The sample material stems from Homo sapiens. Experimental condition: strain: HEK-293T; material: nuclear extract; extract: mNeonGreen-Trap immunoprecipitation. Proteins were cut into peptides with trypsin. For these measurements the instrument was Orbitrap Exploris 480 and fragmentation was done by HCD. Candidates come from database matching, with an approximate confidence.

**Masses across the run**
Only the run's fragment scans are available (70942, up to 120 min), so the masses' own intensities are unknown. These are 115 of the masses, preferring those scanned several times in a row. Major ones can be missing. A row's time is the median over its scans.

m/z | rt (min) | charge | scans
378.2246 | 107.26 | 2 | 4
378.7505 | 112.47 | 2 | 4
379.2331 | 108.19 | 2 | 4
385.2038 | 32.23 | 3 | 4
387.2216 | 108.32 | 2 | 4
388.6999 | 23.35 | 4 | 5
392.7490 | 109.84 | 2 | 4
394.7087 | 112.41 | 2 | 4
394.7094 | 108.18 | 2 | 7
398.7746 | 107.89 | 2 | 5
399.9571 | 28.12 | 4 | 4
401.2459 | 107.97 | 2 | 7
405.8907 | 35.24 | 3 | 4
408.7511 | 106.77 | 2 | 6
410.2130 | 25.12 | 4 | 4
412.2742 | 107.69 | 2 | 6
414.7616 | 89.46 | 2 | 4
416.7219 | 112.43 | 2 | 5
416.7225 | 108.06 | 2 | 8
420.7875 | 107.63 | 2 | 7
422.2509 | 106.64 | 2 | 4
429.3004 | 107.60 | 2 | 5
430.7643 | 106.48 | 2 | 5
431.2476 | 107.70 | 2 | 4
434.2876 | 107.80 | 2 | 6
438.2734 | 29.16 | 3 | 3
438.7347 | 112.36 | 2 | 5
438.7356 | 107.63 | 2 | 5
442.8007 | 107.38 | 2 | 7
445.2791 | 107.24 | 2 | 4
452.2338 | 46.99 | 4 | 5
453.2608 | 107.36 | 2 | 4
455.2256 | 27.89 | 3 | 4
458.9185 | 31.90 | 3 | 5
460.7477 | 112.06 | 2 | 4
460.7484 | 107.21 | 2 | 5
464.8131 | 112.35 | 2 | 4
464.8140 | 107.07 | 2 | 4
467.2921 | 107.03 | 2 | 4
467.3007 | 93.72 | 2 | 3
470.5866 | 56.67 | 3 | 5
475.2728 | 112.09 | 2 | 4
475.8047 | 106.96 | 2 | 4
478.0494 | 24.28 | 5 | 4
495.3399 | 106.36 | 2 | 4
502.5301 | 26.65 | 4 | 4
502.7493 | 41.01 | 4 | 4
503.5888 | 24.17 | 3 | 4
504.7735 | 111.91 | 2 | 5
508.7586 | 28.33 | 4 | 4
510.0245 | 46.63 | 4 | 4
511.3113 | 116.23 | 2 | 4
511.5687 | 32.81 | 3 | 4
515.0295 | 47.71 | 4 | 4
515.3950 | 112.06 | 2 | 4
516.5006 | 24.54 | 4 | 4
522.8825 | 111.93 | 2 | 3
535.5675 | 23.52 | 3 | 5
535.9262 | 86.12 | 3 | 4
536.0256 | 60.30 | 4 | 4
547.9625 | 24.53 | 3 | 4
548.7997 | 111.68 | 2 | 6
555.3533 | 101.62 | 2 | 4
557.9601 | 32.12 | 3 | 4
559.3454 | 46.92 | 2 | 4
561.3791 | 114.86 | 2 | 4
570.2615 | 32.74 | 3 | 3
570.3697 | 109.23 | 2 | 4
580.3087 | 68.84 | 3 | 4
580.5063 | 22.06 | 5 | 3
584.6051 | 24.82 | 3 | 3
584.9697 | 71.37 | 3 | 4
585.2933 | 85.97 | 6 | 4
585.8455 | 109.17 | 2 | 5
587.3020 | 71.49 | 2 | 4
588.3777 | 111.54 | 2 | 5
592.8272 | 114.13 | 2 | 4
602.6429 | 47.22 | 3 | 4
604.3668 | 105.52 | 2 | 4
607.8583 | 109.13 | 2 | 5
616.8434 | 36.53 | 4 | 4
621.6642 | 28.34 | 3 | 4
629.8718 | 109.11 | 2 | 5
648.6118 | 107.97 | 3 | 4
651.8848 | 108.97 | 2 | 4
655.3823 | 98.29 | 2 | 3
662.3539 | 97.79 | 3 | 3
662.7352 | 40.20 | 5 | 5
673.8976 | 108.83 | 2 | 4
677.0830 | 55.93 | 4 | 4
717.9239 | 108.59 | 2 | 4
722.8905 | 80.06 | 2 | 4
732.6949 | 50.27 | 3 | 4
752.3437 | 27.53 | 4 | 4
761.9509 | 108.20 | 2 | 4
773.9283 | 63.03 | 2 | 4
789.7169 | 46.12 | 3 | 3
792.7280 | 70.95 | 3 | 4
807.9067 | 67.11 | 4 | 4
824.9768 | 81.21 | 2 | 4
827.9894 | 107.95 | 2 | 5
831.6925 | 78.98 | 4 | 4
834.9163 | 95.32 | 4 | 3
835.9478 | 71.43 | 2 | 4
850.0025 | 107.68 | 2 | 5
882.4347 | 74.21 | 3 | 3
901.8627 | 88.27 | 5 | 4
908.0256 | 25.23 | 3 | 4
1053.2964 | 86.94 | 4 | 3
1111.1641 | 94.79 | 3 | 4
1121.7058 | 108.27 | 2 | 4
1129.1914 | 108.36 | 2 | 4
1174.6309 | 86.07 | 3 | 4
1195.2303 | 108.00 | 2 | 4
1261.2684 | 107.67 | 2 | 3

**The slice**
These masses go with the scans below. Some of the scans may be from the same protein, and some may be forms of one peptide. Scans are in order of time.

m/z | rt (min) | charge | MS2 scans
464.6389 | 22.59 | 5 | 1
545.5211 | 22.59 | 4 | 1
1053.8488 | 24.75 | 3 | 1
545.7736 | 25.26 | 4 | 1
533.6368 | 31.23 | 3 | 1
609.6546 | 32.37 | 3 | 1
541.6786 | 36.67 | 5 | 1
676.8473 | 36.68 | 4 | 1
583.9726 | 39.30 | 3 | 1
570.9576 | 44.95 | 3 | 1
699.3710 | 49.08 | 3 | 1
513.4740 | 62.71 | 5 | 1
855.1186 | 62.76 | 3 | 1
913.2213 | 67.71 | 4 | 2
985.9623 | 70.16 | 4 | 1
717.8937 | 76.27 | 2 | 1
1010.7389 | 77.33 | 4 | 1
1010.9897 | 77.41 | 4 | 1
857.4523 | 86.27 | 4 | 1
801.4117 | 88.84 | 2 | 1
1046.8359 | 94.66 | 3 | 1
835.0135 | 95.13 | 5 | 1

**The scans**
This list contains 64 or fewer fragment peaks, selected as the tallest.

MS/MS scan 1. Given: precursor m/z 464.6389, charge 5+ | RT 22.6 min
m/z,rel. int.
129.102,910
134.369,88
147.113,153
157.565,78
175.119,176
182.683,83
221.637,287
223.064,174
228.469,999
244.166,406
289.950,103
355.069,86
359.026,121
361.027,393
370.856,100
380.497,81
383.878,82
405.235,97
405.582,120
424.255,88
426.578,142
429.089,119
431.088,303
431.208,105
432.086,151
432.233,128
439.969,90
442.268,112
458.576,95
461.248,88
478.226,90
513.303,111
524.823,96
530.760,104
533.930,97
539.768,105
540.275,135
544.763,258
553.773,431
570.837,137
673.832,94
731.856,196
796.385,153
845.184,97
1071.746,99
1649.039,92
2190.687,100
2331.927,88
Sequences that fit:
1) EDDRISRPHPSTAESKAPTPK 90%
Fragment ions:
129.102	y1-18
147.113	y1
221.637	y4^2+
244.166	y2
424.255	y4-18
442.268	y4
513.303	y5
544.763	b9-18^2+
553.773	b9^2+
731.856	b13^2+
796.385	b14^2+

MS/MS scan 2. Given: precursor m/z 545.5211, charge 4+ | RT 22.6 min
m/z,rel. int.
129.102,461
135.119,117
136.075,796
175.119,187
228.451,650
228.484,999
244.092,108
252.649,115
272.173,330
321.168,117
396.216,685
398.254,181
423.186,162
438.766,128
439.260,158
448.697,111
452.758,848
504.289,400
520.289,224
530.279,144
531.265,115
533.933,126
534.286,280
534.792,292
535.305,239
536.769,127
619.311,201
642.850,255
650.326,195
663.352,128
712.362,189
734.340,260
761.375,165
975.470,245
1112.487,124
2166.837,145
Sequences that fit:
1) RLQHQQLYYSQDDSNRK 99%
Fragment ions:
129.102	y1-18
136.075	imm(Y)
244.092	internal-QD
252.649	y4^2+
396.216	b6^2+
398.254	b3
423.186	y7-17^2+
452.758	b7^2+
504.289	y4
534.286	b8^2+
534.792	b8^2+ isotope
535.305	b4
619.311	y5
650.326	b10-18^2+
734.340	y6
1112.487	y9

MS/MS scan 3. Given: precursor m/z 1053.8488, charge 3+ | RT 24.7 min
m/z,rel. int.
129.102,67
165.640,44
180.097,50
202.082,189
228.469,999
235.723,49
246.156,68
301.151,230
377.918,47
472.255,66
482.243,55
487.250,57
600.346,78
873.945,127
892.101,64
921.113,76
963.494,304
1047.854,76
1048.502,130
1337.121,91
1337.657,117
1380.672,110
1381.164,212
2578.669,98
Sequences that fit:
1) SNVVSPTKNEDNGAPENSVEKPHEKPEAR 90%
Fragment ions:
202.082	b2
246.156	y2
301.151	b3
472.255	y4
487.250	b5
600.346	y5
873.945	y15^2+
963.494	y8
1047.854	precursor-18^3+
1380.672	y25^2+
1381.164	y25^2+ isotope

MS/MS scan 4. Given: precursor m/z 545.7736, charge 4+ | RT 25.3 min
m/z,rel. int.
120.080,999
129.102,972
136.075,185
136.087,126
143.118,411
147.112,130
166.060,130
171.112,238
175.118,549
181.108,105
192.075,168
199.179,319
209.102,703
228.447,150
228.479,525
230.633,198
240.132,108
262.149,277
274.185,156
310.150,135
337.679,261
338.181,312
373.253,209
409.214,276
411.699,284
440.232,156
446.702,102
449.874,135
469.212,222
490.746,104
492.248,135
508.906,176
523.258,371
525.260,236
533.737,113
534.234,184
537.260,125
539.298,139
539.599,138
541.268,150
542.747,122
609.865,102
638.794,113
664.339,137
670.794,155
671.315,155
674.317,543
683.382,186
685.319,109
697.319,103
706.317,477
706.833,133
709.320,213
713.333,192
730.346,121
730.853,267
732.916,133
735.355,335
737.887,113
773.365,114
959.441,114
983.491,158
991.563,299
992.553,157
Sequences that fit:
1) ADNRQQHSFIGSTNNHVVR 90%
Fragment ions:
120.080	imm(F)
175.118	y1
274.185	y2
373.253	y3
469.212	b8^2+
492.248	y9^2+
533.737	b9-18^2+
534.234	b9-17^2+
541.268	precursor-18^4+
542.747	b9^2+
671.315	b12^2+
713.333	b6
983.491	y9

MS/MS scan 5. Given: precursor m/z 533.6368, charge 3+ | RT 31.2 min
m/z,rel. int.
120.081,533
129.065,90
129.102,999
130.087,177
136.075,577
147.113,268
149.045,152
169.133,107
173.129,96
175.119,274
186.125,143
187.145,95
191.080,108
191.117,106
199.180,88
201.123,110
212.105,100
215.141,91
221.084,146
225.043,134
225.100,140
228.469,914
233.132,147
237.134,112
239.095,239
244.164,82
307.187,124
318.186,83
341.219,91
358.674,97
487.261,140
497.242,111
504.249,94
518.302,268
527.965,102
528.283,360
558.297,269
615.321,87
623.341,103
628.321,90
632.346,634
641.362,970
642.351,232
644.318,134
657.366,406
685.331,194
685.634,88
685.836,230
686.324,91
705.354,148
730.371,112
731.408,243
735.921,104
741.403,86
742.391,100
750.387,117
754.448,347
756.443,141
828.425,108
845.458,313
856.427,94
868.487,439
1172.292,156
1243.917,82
Sequences that fit:
1) LREELINVNSQRK 99%
Fragment ions:
129.102	y1-18
130.087	y1-17
147.113	y1
191.117	b3-18^2+
341.219	internal-LIN
518.302	y4
527.965	precursor-17^3+
528.283	b4
615.321	y5-17
623.341	b5-18
632.346	y5
641.362	b5
731.408	y6
754.448	b6
828.425	y7-17
845.458	y7
868.487	b7

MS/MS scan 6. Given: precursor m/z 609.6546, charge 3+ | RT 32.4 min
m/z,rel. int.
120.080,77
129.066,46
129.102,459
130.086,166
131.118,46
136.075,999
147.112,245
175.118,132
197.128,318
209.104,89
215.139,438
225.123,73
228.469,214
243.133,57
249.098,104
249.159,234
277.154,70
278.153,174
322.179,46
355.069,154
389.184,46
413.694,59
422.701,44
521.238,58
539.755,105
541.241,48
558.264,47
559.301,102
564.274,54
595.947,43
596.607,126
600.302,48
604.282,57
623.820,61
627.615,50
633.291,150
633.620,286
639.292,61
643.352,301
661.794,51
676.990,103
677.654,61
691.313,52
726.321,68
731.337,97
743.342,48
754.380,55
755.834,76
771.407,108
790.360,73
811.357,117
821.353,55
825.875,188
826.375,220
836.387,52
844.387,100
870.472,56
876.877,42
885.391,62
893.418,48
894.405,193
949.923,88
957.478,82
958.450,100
Sequences that fit:
1) NSRAEGQTLVQPSVANR 90%
Fragment ions:
175.118	y1
322.179	y6^2+
413.694	b8-18^2+
422.701	b8^2+
541.241	b5-17
558.264	b5
643.352	y6
726.321	b7-17
743.342	b7
754.380	y7-17
771.407	y7
826.375	b8-18
844.387	b8
870.472	y8
957.478	b9

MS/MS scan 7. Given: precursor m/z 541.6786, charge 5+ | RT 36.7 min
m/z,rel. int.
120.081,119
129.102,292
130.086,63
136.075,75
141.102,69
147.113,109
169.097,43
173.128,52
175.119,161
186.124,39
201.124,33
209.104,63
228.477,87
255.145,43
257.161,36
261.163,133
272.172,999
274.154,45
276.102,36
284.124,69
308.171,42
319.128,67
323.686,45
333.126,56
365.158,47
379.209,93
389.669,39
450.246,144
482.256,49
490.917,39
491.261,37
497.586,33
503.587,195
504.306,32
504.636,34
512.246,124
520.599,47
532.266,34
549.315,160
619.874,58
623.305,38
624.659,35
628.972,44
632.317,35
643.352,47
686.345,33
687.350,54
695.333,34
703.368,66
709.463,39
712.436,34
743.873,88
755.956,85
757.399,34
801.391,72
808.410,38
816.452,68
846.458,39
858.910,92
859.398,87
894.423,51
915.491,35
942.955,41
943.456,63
Sequences that fit:
1) LQHAVPADDGTTRSPSIDSIQKDPR 90%
Fragment ions:
175.119	y1
255.145	y2-17
272.172	y2
284.124	internal-PAD
308.171	internal-HAV
323.686	b6^2+
379.209	b3
450.246	b4
549.315	b5
643.352	y5

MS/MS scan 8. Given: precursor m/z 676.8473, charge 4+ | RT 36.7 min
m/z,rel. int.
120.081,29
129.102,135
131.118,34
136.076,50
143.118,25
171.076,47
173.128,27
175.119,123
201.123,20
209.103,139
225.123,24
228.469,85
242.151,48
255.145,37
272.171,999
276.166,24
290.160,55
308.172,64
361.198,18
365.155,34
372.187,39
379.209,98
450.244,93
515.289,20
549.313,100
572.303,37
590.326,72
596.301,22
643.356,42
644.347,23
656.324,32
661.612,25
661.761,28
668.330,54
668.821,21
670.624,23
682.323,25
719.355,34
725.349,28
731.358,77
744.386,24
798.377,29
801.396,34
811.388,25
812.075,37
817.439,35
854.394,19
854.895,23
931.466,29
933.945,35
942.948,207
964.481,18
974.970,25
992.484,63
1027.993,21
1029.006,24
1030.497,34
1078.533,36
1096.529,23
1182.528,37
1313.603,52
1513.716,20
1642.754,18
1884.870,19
The same neutral mass as scan 7, in a different charge state and at about the same time. Shared peaks include that scan's b3, b4, b5, y1, y2 and y5.
Sequences that fit:
1) LQHAVPADDGTTRSPSIDSIQKDPR 90%
Fragment ions:
173.128	internal-SI-28
175.119	y1
201.123	internal-SI
209.103	internal-HA
225.123	b2-17
242.151	b2
255.145	y2-17
272.171	y2
308.172	internal-HAV
361.198	b3-18
372.187	internal-QKD
379.209	b3
450.244	b4
515.289	y4
549.313	b5
643.356	y5
719.355	y20^3+
725.349	b14^2+
931.466	b18^2+
974.970	b19^2+
1078.533	y20^2+

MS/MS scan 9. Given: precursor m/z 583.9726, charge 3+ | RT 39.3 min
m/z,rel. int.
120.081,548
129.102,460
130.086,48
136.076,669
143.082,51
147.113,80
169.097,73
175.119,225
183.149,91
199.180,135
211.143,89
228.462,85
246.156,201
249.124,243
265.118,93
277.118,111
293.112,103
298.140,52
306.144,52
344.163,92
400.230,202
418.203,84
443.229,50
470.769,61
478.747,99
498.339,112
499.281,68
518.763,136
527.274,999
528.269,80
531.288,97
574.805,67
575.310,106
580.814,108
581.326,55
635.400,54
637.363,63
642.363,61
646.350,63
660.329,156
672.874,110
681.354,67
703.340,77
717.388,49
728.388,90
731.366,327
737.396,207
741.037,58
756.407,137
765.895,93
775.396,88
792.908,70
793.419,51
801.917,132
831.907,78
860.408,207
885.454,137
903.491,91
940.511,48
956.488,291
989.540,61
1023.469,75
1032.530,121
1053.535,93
Sequences that fit:
1) FEEALKEKEEQLTR 99%
Fragment ions:
120.081	imm(F)
175.119	y1
249.124	a2
277.118	b2
580.814	y9^2+
637.363	y10^2+
646.350	y5
672.874	y11^2+
728.388	y12-18^2+
737.396	y12^2+
775.396	y6
792.908	y13-18^2+
793.419	y13-17^2+
801.917	y13^2+
903.491	y7
1032.530	y8
Probable second peptide in the scan: AAYEAELGDAR/2 at m/z 583.28, with b2 143.082, y2 246.156, b3 306.144, y4 418.203, y5 531.288, y6 660.329, y7 731.366, y8 860.408, y9 1023.469

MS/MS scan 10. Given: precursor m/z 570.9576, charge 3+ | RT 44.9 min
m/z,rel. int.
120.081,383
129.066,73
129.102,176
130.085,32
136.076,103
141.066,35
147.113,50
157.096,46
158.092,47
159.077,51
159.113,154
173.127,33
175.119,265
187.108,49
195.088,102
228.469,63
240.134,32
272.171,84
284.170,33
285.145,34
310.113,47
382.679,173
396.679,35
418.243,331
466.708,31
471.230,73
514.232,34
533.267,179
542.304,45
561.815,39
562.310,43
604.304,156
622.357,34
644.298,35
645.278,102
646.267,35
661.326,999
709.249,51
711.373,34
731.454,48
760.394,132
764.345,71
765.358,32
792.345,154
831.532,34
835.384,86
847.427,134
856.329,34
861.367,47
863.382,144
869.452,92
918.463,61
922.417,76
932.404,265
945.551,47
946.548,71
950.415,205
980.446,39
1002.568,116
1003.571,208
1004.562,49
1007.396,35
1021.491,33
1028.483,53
Sequences that fit:
1) RDAQVIADMEAQVHK 90%
Fragment ions:
129.102	y1-18
130.085	y1-17
147.113	y1
284.170	y2
471.230	b4
711.373	y6
869.452	b8
1028.483	y9
Probable second peptide in the scan: AGGGRDMFASVGADGSVR/3 at m/z 570.61, with b2 129.066, y1 175.119, y4 418.243, b6 514.232, y5 533.267, y6 604.304, b7 645.278, y7 661.326, y8 760.394, b8 792.345, y9 847.427, b9 863.382, y10 918.463, b10 950.415

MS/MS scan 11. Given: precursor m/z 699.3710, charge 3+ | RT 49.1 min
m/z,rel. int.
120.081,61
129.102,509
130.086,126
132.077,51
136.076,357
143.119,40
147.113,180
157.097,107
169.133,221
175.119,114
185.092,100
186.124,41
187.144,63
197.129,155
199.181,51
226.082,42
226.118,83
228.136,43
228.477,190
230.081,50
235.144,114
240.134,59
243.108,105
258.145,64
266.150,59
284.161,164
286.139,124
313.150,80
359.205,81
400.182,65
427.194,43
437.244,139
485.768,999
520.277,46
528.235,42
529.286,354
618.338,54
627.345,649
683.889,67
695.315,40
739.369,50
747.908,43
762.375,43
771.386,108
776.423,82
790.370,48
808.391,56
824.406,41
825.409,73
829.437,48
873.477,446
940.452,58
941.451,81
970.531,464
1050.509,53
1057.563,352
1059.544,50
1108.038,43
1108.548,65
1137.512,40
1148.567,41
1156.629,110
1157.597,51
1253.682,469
Sequences that fit:
1) DGLNQTTIPVSPPSTTKPSR 99%
Fragment ions:
157.097	internal-SP-28
169.133	internal-PV-28
175.119	y1
185.092	internal-SP
197.129	internal-PV
228.136	internal-LN
235.144	y4-18^2+
243.108	internal-NQ
258.145	a3
266.150	internal-PVS-18
284.161	internal-PVS
286.139	b3
359.205	y3
400.182	b4
437.244	y8^2+
485.768	y9^2+
520.277	y10-18^2+
528.235	b5
529.286	y10^2+
618.338	y12-18^2+
627.345	y12^2+
683.889	y13^2+
776.423	y7
825.409	b8-18
873.477	y8
970.531	y9
1057.563	y10
1156.629	y11
1253.682	y12

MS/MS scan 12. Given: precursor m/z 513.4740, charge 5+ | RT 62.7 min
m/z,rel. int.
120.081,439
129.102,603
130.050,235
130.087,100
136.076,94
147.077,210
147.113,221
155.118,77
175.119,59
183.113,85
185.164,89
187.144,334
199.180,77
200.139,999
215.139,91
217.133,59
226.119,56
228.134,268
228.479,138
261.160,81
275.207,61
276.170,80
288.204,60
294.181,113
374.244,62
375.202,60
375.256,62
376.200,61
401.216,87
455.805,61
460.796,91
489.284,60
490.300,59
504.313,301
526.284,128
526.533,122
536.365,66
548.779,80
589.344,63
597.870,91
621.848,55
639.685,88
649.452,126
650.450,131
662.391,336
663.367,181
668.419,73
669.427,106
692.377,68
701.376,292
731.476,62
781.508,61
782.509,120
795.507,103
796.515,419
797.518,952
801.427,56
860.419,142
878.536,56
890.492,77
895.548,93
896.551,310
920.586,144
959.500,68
Sequences that fit:
1) TYRPLNDVHIKDITIHANPFAQ 90%
Fragment ions:
120.081	imm(F)
130.050	y1-17
136.076	imm(Y)
147.077	y1
548.779	b9^2+
639.685	b16^3+
663.367	b17^3+
701.376	b18^3+
860.419	b7
890.492	b15^2+
959.500	b8

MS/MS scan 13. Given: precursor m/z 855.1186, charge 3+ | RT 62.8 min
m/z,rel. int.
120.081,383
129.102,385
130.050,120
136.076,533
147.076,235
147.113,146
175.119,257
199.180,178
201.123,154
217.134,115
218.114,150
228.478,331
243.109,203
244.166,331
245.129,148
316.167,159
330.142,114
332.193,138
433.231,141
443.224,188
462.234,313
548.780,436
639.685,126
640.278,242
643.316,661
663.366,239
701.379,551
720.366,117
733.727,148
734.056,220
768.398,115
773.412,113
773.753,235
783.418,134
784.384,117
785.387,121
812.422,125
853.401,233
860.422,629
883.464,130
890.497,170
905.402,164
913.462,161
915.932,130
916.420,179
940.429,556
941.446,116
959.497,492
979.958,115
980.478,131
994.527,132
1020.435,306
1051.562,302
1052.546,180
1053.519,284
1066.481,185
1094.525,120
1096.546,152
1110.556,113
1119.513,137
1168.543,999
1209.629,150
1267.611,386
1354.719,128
Same neutral mass as scan 12, in a different charge state and at about the same time. The peaks in common include that scan's b7, b8, b9^2+, b15^2+ and y1.
Sequences that fit:
1) TYRPLNDVHIKDITIHANPFAQ 90%
Fragment ions:
120.081	imm(F)
130.050	y1-17
136.076	imm(Y)
147.076	y1
218.114	y2
316.167	internal-PFA
462.234	y4
548.780	b9^2+
783.418	b13^2+
784.384	y7
860.422	b7
890.497	b15^2+
959.497	b8
980.478	y9-18
994.527	b17^2+
1051.562	b18^2+
1096.546	b9
1209.629	b10
1354.719	y12

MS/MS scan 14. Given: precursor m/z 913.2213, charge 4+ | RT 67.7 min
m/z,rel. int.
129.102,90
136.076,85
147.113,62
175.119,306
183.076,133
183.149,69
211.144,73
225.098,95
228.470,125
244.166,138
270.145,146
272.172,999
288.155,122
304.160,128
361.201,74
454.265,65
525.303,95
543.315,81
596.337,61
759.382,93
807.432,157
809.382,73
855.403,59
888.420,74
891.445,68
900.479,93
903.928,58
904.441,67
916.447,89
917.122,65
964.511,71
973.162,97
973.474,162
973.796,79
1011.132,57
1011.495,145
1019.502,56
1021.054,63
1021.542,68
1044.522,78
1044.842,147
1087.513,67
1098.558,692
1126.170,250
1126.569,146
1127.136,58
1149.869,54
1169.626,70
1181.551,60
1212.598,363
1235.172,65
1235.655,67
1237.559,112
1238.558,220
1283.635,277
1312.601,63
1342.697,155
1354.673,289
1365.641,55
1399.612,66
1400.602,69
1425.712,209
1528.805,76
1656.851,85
Sequences that fit:
1) SHPSLSTTNQQMSPIIQSVGSTSSSPALLGIRDPR 90%
Fragment ions:
175.119	y1
225.098	b2
270.145	internal-SLS-18
272.172	y2
288.155	internal-SLS
807.432	y16^2+
900.479	y18^2+
964.511	y19^2+
1021.054	y20^2+
1169.626	y23^2+
1181.551	b11
1235.172	y24^2+
1312.601	b12
1399.612	b13

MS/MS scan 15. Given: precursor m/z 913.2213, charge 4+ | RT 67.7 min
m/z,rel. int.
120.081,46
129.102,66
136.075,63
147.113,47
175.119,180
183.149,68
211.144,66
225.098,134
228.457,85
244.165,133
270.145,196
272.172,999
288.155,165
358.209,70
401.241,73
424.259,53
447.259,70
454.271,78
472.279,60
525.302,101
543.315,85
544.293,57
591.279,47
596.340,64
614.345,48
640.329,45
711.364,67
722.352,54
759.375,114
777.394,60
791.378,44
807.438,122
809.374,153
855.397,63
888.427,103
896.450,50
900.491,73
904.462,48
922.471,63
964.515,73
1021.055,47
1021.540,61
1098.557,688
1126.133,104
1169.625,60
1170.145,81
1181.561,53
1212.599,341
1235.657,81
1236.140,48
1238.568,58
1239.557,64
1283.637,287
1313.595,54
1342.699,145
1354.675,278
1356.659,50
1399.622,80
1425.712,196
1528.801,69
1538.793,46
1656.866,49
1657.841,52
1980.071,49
Same precursor as scan 14 and at about the same time. Shared peaks include that scan's b13, y1, y2, y16^2+, y18^2+, y19^2+, y20^2+ and y23^2+.
Sequences that fit:
1) SHPSLSTTNQQMSPIIQSVGSTSSSPALLGIRDPR 90%
Fragment ions:
175.119	y1
225.098	b2
270.145	internal-SLS-18
272.172	y2
288.155	internal-SLS
591.279	b11^2+
807.438	y16^2+
900.491	y18^2+
964.515	y19^2+
1021.055	y20^2+
1126.133	y22^2+
1169.625	y23^2+
1181.561	b11
1399.622	b13

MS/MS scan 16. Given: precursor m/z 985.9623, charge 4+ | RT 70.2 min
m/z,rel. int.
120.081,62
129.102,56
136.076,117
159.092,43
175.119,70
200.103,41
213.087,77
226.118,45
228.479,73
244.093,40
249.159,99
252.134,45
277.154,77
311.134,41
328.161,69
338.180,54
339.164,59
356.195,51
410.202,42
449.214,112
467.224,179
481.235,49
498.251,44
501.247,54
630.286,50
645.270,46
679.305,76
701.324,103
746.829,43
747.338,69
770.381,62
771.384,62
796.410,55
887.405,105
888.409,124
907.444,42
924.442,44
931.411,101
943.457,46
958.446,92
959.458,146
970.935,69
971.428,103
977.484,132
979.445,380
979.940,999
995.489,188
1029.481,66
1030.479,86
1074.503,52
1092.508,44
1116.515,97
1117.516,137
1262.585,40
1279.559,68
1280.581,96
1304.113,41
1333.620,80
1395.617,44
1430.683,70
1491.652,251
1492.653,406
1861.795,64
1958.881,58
Sequences that fit:
1) LYLQSPHSYEDPYFDDRVHFPASTDYSTQYGLK with an M+1 precursor 90%
Fragment ions:
120.081	imm(F)
129.102	y1-18
136.076	imm(Y)
249.159	a2
277.154	b2
796.410	y7
907.444	y16^2+
1074.503	y9
1262.585	y11
1304.113	b21^2+
1333.620	b11
1430.683	b12

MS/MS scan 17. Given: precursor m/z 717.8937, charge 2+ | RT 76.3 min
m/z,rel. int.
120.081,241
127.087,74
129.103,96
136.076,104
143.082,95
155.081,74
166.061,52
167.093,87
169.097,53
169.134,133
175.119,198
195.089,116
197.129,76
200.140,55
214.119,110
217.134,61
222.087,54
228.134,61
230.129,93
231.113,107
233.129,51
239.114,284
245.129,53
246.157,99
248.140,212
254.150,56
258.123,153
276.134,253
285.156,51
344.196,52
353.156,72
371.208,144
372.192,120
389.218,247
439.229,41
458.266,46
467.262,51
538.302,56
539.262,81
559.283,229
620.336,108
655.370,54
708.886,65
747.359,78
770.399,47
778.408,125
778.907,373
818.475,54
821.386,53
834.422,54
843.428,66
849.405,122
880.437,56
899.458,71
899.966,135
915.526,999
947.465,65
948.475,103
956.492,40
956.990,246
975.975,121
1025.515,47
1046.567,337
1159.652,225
Sequences that fit:
1) QFIMPVVSAISSR 99%
Fragment ions:
120.081	imm(F)
169.134	internal-PV-28
175.119	y1
197.129	internal-PV
248.140	a2
258.123	b2-18
276.134	b2
371.208	b3-18
372.192	b3-17
389.218	b3
458.266	y9^2+
620.336	y6
708.886	precursor-18^2+
818.475	y8
915.526	y9
956.492	b9-17
1046.567	y10
1159.652	y11

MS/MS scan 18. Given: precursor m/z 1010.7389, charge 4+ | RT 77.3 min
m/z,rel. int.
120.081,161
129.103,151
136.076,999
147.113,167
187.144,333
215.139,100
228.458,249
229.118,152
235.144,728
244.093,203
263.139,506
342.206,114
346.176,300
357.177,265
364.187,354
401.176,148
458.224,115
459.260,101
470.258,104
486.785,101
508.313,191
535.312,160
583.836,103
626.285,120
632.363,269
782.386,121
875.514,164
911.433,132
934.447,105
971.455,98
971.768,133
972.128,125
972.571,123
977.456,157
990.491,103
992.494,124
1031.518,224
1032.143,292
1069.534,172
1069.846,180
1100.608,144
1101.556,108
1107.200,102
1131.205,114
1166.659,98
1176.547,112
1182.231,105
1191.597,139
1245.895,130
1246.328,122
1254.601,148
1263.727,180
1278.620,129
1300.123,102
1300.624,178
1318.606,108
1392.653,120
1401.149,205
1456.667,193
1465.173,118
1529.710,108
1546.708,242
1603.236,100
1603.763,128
Sequences that fit:
1) VYTLQDLLYQSDCVSLHCNLNEHNHHLINDFTIK 60%
Fragment ions:
120.081	imm(F)
129.103	y1-18
136.076	imm(Y)
147.113	y1
235.144	a2
263.139	b2
346.176	b3-18
357.177	internal-LQD
364.187	b3
458.224	internal-TLQD
459.260	b4-18
470.258	internal-LQDL
508.313	y4
1032.143	y26^3+
1069.846	y27^3+
1100.608	y9

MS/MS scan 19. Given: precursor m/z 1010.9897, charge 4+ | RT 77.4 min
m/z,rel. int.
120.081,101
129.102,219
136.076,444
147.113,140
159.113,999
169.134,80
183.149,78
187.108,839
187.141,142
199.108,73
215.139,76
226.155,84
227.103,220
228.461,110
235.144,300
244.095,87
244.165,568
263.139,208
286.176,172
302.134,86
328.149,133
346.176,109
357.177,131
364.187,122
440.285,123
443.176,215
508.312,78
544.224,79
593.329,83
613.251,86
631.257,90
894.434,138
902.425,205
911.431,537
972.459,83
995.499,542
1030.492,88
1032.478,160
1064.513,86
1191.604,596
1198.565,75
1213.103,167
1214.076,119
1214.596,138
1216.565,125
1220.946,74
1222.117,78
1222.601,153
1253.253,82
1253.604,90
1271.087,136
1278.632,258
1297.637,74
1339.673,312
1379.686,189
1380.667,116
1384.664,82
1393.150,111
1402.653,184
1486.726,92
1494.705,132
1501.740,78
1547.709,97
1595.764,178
Sequences that fit:
1) VYTLQDLLYQSDCVSLHCNLNEHNHHLINDFTIK with an M+1 precursor 10%
2) VYTLQDLLYQSDCVSLHCN[+0.9840]LNEHNHHLINDFTIK 10%
3) VYTLQDLLYQSDCVSLHCNLN[+0.9840]EHNHHLINDFTIK 10%
4) VYTLQDLLYQSDCVSLHCNLNEHN[+0.9840]HHLINDFTIK 10%
The extra dalton could be deamidation or an isotope peak.
Fragment ions (best match):
120.081	imm(F)
129.102	y1-18
136.076	imm(Y)
147.113	y1
235.144	a2
263.139	b2
346.176	b3-18
364.187	b3
508.312	y4
1032.478	b18-18^2+
1393.150	b24-18^2+
1547.709	y26^2+

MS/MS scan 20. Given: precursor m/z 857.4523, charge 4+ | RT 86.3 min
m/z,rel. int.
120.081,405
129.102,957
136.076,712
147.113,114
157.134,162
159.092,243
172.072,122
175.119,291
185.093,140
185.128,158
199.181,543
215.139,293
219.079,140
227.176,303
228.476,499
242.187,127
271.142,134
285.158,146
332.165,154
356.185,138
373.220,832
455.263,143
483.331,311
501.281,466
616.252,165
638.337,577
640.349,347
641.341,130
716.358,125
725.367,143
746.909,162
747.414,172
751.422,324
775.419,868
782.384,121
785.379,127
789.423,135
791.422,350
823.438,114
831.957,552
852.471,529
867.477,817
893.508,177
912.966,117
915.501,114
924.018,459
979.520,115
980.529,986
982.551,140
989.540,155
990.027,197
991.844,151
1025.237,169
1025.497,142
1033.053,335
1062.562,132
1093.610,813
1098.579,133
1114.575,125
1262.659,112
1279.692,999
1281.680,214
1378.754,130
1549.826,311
Sequences that fit:
1) ILKQPSTQSDTYSMLALGNVWLQTLHQPTR 99%
Fragment ions:
136.076	imm(Y)
157.134	internal-LA-28
159.092	imm(W)
172.072	internal-GN
175.119	y1
185.093	internal-PS
185.128	internal-LA
199.181	a2
215.139	internal-TL
219.079	internal-SM
227.176	b2
242.187	internal-LK
271.142	internal-GNV
285.158	internal-LGN
332.165	internal-SML
373.220	y3
483.331	b4
501.281	y4
638.337	y5
640.349	y10^2+
716.358	b13-18^2+
725.367	b13^2+
746.909	y12^2+
747.414	y12^2+ isotope
751.422	y6
775.419	y13^2+
823.438	y14-17^2+
831.957	y14^2+
852.471	y7
867.477	y15^2+
915.501	y16-17^2+
924.018	y16^2+
980.529	y8
989.540	y17^2+
1033.053	y18^2+
1093.610	y9
1098.579	b10
1262.659	y10-17
1279.692	y10
1378.754	y11
1549.826	y13

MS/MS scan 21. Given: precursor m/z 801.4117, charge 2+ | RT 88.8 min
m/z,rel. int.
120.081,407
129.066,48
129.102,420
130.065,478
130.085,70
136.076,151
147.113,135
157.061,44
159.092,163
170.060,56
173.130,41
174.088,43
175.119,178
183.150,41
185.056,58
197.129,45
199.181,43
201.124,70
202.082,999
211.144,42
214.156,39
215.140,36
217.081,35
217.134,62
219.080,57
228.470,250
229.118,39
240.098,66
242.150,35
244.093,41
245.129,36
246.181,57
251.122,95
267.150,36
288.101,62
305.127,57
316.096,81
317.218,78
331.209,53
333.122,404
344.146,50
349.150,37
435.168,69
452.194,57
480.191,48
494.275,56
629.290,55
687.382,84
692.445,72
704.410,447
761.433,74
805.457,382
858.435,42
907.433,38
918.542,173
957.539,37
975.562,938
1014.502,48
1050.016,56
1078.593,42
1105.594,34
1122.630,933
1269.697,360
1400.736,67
Sequences that fit:
1) SNMFFGLTPLYGVR 99%
Fragment ions:
120.081	imm(F)
136.076	imm(Y)
174.088	a2
175.119	y1
183.150	internal-PL-28
185.056	b2-17
197.129	internal-LT-18
202.082	b2
211.144	internal-PL
215.140	internal-LT
305.127	a3
316.096	b3-17
331.209	y3
333.122	b3
452.194	a4
480.191	b4
494.275	y4
687.382	y6-17
704.410	y6
805.457	y7
918.542	y8
975.562	y9
1122.630	y10
1269.697	y11
1400.736	y12

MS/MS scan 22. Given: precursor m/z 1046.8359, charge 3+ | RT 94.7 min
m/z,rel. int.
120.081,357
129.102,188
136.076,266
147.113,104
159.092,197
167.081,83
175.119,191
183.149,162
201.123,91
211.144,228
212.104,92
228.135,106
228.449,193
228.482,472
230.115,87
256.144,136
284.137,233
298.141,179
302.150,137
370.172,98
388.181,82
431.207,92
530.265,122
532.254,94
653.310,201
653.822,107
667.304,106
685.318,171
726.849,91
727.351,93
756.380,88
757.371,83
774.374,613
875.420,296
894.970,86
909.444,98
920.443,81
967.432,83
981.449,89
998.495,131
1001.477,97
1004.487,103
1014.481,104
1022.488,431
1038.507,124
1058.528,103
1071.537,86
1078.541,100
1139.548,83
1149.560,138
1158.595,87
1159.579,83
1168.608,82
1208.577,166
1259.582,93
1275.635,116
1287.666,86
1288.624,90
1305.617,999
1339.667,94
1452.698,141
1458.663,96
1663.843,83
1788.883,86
Sequences that fit:
1) QTSAPAEPFSSSSPTPLFPWFTPGSQTER with an M+1 precursor 90%
Fragment ions:
120.081	imm(F)
159.092	imm(W)
175.119	y1
183.149	internal-PL-28
211.144	internal-PL
212.104	b2-18
230.115	b2
256.144	internal-PW-28
284.137	internal-PW
298.141	internal-PAE
370.172	b4-18
388.181	b4
431.207	internal-FPW
532.254	internal-PWFT
653.310	y11^2+
667.304	b7-18
685.318	b7
726.849	y12^2+
727.351	y12^2+ isotope
774.374	y7
875.420	y8
1004.487	y9-18
1022.488	y9
1208.577	y10
1305.617	y11
1452.698	y12
1458.663	b15-17

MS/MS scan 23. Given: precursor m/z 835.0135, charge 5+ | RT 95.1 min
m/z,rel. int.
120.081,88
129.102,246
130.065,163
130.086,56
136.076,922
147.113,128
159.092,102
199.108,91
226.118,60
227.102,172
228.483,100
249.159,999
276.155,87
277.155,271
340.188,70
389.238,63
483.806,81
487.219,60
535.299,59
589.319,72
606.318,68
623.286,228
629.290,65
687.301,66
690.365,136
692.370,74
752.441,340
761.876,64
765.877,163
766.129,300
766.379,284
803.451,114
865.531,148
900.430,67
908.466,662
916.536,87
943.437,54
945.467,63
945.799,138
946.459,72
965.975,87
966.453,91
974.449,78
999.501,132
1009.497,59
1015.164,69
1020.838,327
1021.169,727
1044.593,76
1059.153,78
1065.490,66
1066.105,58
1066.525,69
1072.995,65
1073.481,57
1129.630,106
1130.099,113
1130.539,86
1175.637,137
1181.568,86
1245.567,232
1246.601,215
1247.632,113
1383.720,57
Sequences that fit:
1) DKGNFYEASDWFKEALQINQDHPDAWSLIGNLHLAK 60%
Fragment ions:
120.081	imm(F)
129.102	y1-18
130.086	y1-17
136.076	imm(Y)
147.113	y1
159.092	imm(W)
226.118	b2-18
227.102	b2-17
752.441	y7
865.531	y8
Probable second peptide in the scan: YLPELM[+15.9949]AEKDSLDPSFTHAMQLLTAEIEK/4 at m/z 834.92, with y2 276.155, b2 277.155, y3 389.238, y5 589.319, y6 690.365, y7 803.451, y8 916.536, y9 1044.593, y10 1175.637

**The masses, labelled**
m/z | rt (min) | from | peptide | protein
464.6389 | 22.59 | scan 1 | EDDRISRPHPSTAESKAPTPK | LARP4
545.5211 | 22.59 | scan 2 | RLQHQQLYYSQDDSNRK | PKP4
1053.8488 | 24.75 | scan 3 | SNVVSPTKNEDNGAPENSVEKPHEKPEAR | LARP4
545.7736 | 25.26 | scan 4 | ADNRQQHSFIGSTNNHVVR | PKP4
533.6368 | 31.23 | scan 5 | LREELINVNSQRK | CEP112
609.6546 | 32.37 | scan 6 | NSRAEGQTLVQPSVANR | PKP4
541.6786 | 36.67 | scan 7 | LQHAVPADDGTTRSPSIDSIQKDPR | PKP4
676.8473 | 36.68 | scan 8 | LQHAVPADDGTTRSPSIDSIQKDPR | PKP4
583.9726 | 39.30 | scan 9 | FEEALKEKEEQLTR | CEP112
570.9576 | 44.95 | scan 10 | RDAQVIADMEAQVHK | CEP112
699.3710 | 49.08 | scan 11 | DGLNQTTIPVSPPSTTKPSR | LARP4
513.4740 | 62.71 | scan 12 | TYRPLNDVHIKDITIHANPFAQ | PPIL3
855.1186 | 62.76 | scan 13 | TYRPLNDVHIKDITIHANPFAQ | PPIL3
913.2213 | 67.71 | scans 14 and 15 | SHPSLSTTNQQMSPIIQSVGSTSSSPALLGIRDPR | PKP4
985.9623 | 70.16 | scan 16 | LYLQSPHSYEDPYFDDRVHFPASTDYSTQYGLK with an M+1 precursor | PKP4
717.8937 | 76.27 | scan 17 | QFIMPVVSAISSR | KMT2A
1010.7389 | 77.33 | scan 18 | VYTLQDLLYQSDCVSLHCNLNEHNHHLINDFTIK (uncertain) | CTBP2, if the peptide is right
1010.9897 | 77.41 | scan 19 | VYTLQDLLYQSDCVSLHCNLNEHNHHLINDFTIK with an M+1 precursor (only a guess) | CTBP2, if the peptide is right
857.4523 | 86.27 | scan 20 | ILKQPSTQSDTYSMLALGNVWLQTLHQPTR | CTR9
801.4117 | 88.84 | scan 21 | SNMFFGLTPLYGVR | KMT2A
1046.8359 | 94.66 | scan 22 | QTSAPAEPFSSSSPTPLFPWFTPGSQTER with an M+1 precursor | KMT2A
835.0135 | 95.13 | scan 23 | DKGNFYEASDWFKEALQINQDHPDAWSLIGNLHLAK (uncertain) | CTR9, if the peptide is right

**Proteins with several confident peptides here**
- Scans 1, 3 and 11: 3 peptides of La-related protein 4 (LARP4, Q71RC2). These scans cover residues 456-476, 573-592 and 643-671 of its 724 residues.
- Scans 2, 4, 6, 7, 8, 14, 15 and 16: 6 peptides of Plakophilin-4 (PKP4, Q99569). These scans cover residues 172-207, 497-521, 1025-1059, 1108-1124 and 1131-1163 of its 1192 residues.
- Scans 5, 9 and 10: 3 peptides of Centrosomal protein of 112 kDa (CEP112, Q8N8E3). These scans cover residues 574-587 and 718-745 of its 955 residues.
- Scans 17, 21 and 22: 3 peptides of Histone-lysine N-methyltransferase 2A (KMT2A, Q03164). These scans cover residues 408-420, 819-847 and 2625-2638 of its 3969 residues.